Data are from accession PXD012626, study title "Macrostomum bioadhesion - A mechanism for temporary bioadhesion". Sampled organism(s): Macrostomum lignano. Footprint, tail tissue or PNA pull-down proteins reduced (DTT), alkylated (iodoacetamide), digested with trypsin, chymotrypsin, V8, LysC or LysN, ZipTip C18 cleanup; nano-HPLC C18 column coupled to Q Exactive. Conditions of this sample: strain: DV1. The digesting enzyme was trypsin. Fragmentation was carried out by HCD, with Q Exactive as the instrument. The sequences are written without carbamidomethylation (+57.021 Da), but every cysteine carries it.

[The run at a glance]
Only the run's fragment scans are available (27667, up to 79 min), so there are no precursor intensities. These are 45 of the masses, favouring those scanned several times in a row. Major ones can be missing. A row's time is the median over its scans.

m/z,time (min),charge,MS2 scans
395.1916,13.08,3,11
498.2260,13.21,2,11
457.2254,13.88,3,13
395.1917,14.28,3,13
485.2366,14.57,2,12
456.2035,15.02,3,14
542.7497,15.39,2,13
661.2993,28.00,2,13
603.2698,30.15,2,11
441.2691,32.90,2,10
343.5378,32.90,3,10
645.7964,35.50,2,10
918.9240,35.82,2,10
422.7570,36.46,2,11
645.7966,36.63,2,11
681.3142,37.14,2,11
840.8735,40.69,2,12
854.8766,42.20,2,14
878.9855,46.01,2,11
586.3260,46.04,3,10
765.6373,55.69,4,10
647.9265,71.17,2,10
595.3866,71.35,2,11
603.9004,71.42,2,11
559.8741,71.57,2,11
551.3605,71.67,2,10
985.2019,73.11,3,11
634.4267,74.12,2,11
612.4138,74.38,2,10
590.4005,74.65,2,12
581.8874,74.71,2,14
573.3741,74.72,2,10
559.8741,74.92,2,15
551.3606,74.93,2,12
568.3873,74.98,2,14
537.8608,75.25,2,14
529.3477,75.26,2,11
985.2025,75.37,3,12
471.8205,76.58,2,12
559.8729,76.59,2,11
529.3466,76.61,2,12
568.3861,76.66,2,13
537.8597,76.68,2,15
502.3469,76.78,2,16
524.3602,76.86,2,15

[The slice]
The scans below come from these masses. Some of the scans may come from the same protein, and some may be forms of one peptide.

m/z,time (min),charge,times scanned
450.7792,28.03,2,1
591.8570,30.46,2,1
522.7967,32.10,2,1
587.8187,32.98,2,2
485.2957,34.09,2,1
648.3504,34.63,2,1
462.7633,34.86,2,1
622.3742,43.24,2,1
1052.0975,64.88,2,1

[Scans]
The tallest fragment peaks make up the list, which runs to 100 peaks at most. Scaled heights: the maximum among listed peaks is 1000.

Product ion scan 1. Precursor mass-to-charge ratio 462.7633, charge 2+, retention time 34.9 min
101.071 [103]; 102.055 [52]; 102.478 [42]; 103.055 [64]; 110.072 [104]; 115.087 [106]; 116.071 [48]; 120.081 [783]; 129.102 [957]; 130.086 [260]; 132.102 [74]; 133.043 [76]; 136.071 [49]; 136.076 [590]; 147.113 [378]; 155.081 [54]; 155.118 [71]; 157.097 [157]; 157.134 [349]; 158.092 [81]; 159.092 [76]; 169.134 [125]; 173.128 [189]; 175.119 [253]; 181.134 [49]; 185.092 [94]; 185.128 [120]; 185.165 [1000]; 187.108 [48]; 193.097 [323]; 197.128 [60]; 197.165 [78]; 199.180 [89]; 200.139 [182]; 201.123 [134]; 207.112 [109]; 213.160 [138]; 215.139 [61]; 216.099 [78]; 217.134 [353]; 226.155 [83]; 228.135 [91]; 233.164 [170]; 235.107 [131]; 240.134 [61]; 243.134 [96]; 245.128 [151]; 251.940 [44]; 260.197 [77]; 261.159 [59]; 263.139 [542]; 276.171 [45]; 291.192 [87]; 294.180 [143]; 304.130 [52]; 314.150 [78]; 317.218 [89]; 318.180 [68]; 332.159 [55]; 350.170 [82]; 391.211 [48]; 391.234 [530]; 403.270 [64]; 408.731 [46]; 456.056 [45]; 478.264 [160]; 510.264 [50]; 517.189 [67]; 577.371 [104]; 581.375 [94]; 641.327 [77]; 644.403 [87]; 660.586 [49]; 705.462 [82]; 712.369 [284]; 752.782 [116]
Peaks accounted for: 147.113: y1, 294.180: y2, 391.234: y3, 478.264: y4, 641.327: y5, 712.369: y6, 213.160: b2, 129.102: y1-H2O, 130.086: y1-NH3, 276.171: y2-H2O, 185.165: a2, 314.150: internal SPF-H2O, 332.159: internal SPF, 120.081: immonium F, 136.076: immonium Y
Candidates:
- LVAYSPFK: 0.99
Source protein: Nucleolar protein 56 (A0A1I8HQ93)

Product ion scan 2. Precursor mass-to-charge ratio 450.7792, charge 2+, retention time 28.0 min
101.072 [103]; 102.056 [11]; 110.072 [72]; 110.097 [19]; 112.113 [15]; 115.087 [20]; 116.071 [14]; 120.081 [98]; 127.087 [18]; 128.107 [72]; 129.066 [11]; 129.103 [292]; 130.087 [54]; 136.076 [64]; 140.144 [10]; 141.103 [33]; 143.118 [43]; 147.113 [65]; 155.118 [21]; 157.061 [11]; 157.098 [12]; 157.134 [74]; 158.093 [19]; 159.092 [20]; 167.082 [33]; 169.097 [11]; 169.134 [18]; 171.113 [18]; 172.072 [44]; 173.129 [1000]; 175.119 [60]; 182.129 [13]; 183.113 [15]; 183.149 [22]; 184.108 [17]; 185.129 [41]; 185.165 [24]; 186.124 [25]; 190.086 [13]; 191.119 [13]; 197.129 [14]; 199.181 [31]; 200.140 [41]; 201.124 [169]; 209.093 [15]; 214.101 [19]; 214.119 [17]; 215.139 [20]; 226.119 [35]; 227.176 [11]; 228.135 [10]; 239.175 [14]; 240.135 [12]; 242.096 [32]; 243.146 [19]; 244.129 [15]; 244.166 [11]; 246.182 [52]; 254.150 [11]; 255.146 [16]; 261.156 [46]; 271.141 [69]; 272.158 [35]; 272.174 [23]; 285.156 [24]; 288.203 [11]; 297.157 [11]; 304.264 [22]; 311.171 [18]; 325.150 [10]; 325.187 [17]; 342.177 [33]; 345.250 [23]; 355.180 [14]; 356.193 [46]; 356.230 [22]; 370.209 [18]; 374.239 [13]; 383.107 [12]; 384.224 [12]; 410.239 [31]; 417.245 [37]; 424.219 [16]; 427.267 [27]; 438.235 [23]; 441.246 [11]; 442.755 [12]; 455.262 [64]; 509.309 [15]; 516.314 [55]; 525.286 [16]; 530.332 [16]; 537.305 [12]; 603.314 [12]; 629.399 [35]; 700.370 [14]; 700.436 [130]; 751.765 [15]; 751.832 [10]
Peaks accounted for: 147.113: y1, 246.182: y2, 345.250: y3, 516.314: y5, 629.399: y6, 700.436: y7, 201.124: b2, 272.158: b3, 129.103: y1-H2O, 130.087: y1-NH3, 183.113: b2-H2O, 254.150: b3-H2O, 173.129: a2, 244.166: a3, 143.118: internal VA-CO, 157.134: internal AI-CO, 171.113: internal VA, 172.072: internal GN, 185.129: internal AI, 186.124: internal NV-CO, 214.119: internal NV, 271.141: internal GNV, 285.156: internal IGN, 356.193: internal AIGN, 370.209: internal GNVV, 384.224: internal IGNV
Candidates:
- TVAIGNVVK: 0.99
Source protein: Nucleolar protein 56 (A0A1I8HQ93)

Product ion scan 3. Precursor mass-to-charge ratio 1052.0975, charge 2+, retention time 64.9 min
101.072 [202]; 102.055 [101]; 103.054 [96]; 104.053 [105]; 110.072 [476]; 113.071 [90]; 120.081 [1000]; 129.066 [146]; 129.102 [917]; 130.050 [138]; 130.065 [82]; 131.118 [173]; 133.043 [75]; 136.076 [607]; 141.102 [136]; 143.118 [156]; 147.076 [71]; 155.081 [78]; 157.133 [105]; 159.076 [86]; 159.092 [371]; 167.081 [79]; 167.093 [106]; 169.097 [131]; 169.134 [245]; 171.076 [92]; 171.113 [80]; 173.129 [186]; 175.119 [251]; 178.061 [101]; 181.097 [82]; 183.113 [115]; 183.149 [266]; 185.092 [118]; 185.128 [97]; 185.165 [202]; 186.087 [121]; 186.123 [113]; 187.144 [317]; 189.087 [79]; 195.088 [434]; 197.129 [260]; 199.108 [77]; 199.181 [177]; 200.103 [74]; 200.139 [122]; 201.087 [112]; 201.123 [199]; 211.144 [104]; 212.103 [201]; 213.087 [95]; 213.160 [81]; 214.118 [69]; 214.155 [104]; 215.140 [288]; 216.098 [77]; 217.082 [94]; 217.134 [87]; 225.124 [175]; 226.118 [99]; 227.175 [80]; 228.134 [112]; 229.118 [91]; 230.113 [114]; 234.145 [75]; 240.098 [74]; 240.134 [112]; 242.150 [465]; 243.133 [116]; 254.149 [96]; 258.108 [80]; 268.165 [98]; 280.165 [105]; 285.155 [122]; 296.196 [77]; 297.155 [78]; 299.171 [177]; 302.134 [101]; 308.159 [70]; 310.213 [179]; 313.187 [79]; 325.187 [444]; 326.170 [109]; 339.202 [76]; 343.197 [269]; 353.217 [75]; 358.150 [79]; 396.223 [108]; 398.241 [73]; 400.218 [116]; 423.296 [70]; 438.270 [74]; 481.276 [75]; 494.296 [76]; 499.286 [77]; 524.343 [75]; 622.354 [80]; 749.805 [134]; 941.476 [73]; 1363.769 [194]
Peaks accounted for: 234.145: y2, 494.296: y4, 622.354: y5, 941.476: y8, 1363.769: y12, 242.150: b2, 343.197: b3, 129.102: y1-H2O, 225.124: b2-NH3, 325.187: b3-H2O, 326.170: b3-NH3, 438.270: b4-H2O, 214.155: a2, 285.155: internal ANV, 296.196: internal VPV, 299.171: internal IAN, 310.213: internal PVL, 398.241: internal IANV, 400.218: internal TIAN, 423.296: internal PVLI, 524.343: internal PVLIT, 101.072: immonium Q, 104.053: immonium M, 120.081: immonium F
Candidates:
- LQTIANVPVLITSMQFLSK: 0.80
Source protein: CTCK domain-containing protein (BOX15_Mlig003285g2, A0A267DH00), if the peptide is right

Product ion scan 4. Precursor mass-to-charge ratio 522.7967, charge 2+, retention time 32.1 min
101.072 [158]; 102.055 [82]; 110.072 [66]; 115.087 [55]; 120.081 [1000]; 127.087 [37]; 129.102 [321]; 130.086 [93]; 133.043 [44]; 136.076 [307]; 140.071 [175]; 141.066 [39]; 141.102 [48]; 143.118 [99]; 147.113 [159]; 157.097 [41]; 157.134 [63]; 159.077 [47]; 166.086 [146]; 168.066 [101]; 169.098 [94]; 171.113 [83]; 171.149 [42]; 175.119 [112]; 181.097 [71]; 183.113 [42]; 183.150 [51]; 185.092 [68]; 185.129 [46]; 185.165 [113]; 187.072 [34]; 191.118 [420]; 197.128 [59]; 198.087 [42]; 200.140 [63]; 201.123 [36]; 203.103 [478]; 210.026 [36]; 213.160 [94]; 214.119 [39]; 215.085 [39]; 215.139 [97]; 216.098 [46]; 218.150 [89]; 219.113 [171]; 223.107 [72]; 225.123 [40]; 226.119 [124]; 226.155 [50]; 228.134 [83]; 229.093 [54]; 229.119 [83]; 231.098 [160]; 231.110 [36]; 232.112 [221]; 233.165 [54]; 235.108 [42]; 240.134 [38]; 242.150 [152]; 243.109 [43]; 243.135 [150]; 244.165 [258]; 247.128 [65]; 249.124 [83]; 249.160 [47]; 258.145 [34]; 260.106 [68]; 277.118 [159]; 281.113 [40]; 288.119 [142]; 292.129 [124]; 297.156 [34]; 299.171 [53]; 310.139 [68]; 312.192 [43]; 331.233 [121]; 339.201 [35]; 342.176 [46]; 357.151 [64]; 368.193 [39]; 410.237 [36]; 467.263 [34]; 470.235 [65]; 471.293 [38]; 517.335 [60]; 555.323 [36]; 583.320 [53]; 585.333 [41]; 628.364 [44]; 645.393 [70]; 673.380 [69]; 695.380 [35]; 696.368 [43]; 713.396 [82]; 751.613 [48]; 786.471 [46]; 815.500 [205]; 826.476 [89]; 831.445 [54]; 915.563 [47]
Peaks accounted for: 147.113: y1, 244.165: y2, 471.293: y4, 585.333: y5, 713.396: y6, 826.476: y7, 219.113: b2, 129.102: y1-H2O, 130.086: y1-NH3, 226.155: y2-H2O, 696.368: y6-NH3, 191.118: a2, 342.176: internal NNL, 357.151: internal QNN, 470.235: internal LQNN, 101.072: immonium Q, 120.081: immonium F
Candidates:
- AFLQNNLPK: 0.95
Source protein: Nucleolar protein 56 (A0A1I8HQ93)
Likely co-fragmented peptide: TEGLQSVLAK (2+, m/z 523.30): 218.150: y2, 231.098: b2, 288.119: b3, 331.233: y3, 517.335: y5, 645.393: y6, 815.500: y8

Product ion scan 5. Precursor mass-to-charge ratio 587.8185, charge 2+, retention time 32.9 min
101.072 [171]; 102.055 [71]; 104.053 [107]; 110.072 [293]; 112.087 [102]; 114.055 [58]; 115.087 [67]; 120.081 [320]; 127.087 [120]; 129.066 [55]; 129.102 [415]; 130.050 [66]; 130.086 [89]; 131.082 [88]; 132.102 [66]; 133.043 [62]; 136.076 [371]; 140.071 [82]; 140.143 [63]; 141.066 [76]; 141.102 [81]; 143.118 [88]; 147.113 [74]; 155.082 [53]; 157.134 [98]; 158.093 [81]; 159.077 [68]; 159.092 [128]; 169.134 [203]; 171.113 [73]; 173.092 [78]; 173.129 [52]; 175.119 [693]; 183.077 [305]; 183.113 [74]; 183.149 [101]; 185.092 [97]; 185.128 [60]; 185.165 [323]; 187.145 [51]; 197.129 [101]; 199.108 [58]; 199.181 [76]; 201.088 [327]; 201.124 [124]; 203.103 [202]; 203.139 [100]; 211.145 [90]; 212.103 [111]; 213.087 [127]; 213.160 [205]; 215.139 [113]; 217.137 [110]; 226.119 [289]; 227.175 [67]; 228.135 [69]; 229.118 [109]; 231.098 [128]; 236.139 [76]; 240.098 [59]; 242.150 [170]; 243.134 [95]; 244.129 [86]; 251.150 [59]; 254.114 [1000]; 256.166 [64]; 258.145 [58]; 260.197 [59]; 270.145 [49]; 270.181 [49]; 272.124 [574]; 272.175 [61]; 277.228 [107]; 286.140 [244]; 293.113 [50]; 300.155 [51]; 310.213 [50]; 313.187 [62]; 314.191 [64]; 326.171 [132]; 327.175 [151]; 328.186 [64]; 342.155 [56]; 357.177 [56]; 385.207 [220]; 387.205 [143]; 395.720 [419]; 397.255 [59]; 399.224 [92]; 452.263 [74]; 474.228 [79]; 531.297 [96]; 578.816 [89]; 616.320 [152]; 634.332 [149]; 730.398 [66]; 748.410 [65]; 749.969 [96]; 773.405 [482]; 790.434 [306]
Peaks accounted for: 175.119: y1, 790.434: y6, 395.720: y6^2, 452.263: y7^2, 531.297: y9^2, 114.055: b1, 201.088: b2, 272.124: b3, 385.207: b4, 158.093: y1-NH3, 314.191: y2-NH3, 773.405: y6-NH3, 387.205: y6-NH3^2, 183.077: b2-H2O, 254.114: b3-H2O, 173.092: a2, 244.129: a3, 578.816: precursor-H2O^2, 616.320: internal PNTFR, 112.087: immonium R-NH3, 120.081: immonium F
Candidates:
- [+42.0106]-ASALPNTFRR: 0.35
Source protein: 15-oxoprostaglandin 13-reductase (BOX15_Mlig020157g3, A0A267DS56), if the peptide is right

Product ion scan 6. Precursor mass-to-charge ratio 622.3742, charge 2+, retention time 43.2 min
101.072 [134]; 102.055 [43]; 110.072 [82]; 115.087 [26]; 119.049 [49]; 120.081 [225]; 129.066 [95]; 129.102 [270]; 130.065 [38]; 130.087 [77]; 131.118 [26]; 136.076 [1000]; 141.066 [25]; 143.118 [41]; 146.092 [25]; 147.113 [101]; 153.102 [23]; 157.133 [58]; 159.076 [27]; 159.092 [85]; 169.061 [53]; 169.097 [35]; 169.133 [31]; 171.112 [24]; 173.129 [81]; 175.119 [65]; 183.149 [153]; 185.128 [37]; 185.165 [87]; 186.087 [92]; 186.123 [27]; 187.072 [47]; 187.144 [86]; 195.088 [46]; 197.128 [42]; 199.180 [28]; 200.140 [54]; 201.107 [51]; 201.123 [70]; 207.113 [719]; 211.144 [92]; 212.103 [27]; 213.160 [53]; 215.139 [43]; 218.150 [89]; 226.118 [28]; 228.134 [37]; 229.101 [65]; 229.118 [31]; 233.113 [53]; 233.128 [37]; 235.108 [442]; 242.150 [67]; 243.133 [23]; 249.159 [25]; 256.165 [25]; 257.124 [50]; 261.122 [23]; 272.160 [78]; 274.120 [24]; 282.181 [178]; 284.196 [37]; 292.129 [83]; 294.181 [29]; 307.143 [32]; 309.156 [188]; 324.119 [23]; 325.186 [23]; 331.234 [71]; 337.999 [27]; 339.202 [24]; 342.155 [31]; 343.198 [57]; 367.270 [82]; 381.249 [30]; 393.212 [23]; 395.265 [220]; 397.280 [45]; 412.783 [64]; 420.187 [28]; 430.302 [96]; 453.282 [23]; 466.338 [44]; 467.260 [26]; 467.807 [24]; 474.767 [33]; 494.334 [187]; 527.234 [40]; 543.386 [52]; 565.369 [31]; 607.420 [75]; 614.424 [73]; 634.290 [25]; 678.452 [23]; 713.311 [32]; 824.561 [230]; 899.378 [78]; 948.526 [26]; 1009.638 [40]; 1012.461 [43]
Peaks accounted for: 147.113: y1, 218.150: y2, 331.234: y3, 430.302: y4, 543.386: y5, 614.424: y6, 824.561: y8, 412.783: y8^2, 1009.638: y10, 235.108: b2, 292.129: b3, 420.187: b4, 129.102: y1-H2O, 130.087: y1-NH3, 200.140: y2-H2O, 201.123: y2-NH3, 274.120: b3-H2O, 207.113: a2, 129.066: internal AG, 157.133: internal LA-CO, 183.149: internal PL-CO, 185.128: internal LA, 185.165: internal IV-CO, 186.087: internal GQ, 211.144: internal PL, 213.160: internal IV, 226.118: internal QP, 257.124: internal AGQ, 282.181: internal PLA, 284.196: internal AIV, 339.202: internal QPL, 395.265: internal PLAI, 397.280: internal LAIV, 494.334: internal PLAIV, 607.420: internal PLAIVL, 101.072: immonium Q, 136.076: immonium Y
Candidates:
- YAGQPLAIVLAK: 0.99
Source protein: FAD-binding PCMH-type domain-containing protein (A0A1I8ICC7)

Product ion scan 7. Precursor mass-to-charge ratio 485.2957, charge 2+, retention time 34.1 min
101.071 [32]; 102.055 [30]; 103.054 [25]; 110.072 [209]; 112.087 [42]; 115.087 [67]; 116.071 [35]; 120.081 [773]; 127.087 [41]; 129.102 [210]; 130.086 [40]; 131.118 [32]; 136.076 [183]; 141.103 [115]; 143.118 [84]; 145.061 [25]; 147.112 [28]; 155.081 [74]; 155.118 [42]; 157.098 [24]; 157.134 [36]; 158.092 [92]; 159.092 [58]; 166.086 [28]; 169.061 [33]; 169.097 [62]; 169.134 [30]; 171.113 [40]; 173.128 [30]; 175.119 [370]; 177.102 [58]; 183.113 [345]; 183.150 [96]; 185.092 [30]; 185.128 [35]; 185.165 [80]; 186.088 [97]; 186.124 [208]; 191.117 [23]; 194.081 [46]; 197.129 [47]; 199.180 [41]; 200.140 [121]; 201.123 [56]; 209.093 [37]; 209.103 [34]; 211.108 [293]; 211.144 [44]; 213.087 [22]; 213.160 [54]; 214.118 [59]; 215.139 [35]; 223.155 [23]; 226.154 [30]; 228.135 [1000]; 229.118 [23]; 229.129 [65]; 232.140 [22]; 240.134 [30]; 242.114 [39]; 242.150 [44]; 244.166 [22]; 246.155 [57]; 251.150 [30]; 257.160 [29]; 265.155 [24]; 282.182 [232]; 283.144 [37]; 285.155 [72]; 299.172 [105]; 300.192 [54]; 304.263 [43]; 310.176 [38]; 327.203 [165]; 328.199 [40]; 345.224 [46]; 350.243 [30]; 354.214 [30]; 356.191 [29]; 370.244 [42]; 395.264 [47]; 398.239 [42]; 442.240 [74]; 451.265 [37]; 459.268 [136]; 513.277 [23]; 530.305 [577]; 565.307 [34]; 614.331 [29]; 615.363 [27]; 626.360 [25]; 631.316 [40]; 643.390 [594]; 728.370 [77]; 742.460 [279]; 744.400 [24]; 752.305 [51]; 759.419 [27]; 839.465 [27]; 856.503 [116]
Peaks accounted for: 175.119: y1, 246.155: y2, 345.224: y3, 459.268: y4, 530.305: y5, 643.390: y6, 742.460: y7, 856.503: y8, 228.135: b2, 327.203: b3, 158.092: y1-NH3, 229.129: y2-NH3, 328.199: y3-NH3, 442.240: y4-NH3, 513.277: y5-NH3, 626.360: y6-NH3, 211.108: b2-NH3, 310.176: b3-NH3, 200.140: a2, 143.118: internal VA-CO, 157.134: internal LA-CO, 171.113: internal VA, 185.128: internal LA, 185.165: internal VL-CO, 186.088: internal AN, 186.124: internal NV-CO, 213.160: internal VL, 214.118: internal NV, 285.155: internal ANV, 299.172: internal LAN, 356.191: internal ANVA, 398.239: internal NVLA, 112.087: immonium R-NH3
Candidates:
- LNVLANVAR: 0.99
Source protein: 2-oxoglutarate dehydrogenase, mitochondrial (A0A1I8G180)

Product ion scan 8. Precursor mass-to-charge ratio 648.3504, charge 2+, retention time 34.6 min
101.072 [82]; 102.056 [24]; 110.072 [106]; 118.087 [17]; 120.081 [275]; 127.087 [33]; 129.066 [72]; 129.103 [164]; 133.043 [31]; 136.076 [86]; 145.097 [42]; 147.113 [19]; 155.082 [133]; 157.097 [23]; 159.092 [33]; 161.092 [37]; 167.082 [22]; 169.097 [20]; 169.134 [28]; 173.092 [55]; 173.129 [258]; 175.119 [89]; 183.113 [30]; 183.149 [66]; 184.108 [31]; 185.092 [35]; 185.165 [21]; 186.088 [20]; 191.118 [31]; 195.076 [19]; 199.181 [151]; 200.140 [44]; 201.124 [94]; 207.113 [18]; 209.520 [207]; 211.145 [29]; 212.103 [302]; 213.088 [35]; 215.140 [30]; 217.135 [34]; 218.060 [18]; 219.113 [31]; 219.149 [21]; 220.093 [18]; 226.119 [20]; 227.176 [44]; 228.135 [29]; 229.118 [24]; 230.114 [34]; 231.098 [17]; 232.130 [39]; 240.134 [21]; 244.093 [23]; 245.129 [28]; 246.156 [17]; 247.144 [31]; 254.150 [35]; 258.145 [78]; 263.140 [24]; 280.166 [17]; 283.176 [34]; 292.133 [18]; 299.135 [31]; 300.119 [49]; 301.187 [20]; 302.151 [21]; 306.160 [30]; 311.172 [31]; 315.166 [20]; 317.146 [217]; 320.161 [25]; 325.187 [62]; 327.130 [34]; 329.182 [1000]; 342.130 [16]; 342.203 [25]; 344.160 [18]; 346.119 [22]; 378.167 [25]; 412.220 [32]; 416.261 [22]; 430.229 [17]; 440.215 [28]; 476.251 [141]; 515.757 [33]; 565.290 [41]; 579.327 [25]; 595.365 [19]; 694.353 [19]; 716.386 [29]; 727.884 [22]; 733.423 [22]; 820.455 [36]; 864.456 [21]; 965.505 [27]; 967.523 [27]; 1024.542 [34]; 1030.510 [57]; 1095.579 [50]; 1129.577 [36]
Peaks accounted for: 175.119: y1, 733.423: y7, 820.455: y8, 967.523: y9, 1095.579: y11, 201.124: b2, 258.145: b3, 329.182: b4, 476.251: b5, 183.113: b2-H2O, 240.134: b3-H2O, 311.172: b4-H2O, 173.129: a2, 301.187: a4, 228.135: internal VGA, 120.081: immonium F
Candidates:
- TVGAFSTVASTVR: 0.99
Source protein: SRP54-type proteins GTP-binding domain-containing protein (BOX15_Mlig000881g1, A0A267EI00)

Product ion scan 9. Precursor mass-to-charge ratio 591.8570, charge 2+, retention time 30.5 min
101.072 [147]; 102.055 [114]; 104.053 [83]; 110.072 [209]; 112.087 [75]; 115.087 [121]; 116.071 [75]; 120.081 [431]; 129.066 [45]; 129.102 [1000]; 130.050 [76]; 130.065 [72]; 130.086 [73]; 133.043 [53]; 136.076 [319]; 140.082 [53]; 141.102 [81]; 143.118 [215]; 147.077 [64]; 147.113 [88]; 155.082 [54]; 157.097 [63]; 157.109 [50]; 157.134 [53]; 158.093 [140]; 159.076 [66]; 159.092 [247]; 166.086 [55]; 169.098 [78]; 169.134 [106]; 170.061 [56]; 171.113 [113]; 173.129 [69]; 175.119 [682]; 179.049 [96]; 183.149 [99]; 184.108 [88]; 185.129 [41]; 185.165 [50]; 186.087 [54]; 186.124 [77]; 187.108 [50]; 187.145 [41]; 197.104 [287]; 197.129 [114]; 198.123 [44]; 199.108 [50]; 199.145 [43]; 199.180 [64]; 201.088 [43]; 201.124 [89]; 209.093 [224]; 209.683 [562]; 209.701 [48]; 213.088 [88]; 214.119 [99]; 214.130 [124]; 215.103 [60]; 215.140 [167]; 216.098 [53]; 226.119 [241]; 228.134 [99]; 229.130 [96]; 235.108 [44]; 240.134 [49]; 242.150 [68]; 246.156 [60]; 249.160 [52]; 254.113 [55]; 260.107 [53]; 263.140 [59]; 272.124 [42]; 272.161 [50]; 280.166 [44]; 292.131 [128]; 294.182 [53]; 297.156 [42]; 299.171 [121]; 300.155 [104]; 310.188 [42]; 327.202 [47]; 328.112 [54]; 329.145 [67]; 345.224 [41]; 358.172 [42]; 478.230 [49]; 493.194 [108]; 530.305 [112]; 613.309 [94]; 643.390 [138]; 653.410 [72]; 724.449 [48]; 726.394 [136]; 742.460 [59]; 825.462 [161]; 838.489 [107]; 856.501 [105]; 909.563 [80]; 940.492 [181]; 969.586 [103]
Against scan 7, the neutral mass is about 213.12 Da heavier. Shared peaks include that scan's y1, y2, y3, y5, y6, y7 and y8.
Peaks accounted for: 175.119: y1, 246.156: y2, 345.224: y3, 530.305: y5, 643.390: y6, 742.460: y7, 856.501: y8, 969.586: y9, 214.130: b2, 653.410: b6, 724.449: b7, 838.489: b8, 157.109: y1-H2O, 158.093: y1-NH3, 229.130: y2-NH3, 197.104: b2-NH3, 310.188: b3-NH3, 299.171: internal LAN, 327.202: internal LNV, 112.087: immonium R-NH3
Candidates:
- GRLNVLANVAR: 0.99
Source protein: 2-oxoglutarate dehydrogenase, mitochondrial (A0A1I8G180)

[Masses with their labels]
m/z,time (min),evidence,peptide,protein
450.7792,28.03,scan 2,TVAIGNVVK,Nucleolar protein 56 (A0A1I8HQ93)
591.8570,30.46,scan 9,GRLNVLANVAR,"2-oxoglutarate dehydrogenase, mitochondrial (A0A1I8G180)"
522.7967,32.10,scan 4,AFLQNNLPK,Nucleolar protein 56 (A0A1I8HQ93)
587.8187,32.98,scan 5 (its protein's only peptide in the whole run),[+42.0106]-ASALPNTFRR (only a guess),"15-oxoprostaglandin 13-reductase (A0A267DS56), if the peptide is right (rests on one peptide)"
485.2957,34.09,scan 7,LNVLANVAR,"2-oxoglutarate dehydrogenase, mitochondrial (A0A1I8G180)"
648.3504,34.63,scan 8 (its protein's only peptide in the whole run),TVGAFSTVASTVR,SRP54-type proteins GTP-binding domain-containing protein (A0A267EI00) (rests on one peptide)
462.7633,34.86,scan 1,LVAYSPFK,Nucleolar protein 56 (A0A1I8HQ93)
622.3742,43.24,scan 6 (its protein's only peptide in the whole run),YAGQPLAIVLAK,FAD-binding PCMH-type domain-containing protein (A0A1I8ICC7) (rests on one peptide)
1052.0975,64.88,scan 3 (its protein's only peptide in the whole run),LQTIANVPVLITSMQFLSK (uncertain),"CTCK domain-containing protein (A0A267DH00), if the peptide is right (rests on one peptide)"

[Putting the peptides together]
- Scans 1, 2 and 4: 3 peptides of Nucleolar protein 56 (A0A1I8HQ93). These scans cover residues 465-473, 533-540 and 563-571 of its 1026 residues.
- Scans 7 and 9: 2 peptides of 2-oxoglutarate dehydrogenase, mitochondrial (A0A1I8G180). These scans cover residues 297-307 of its 1003 residues.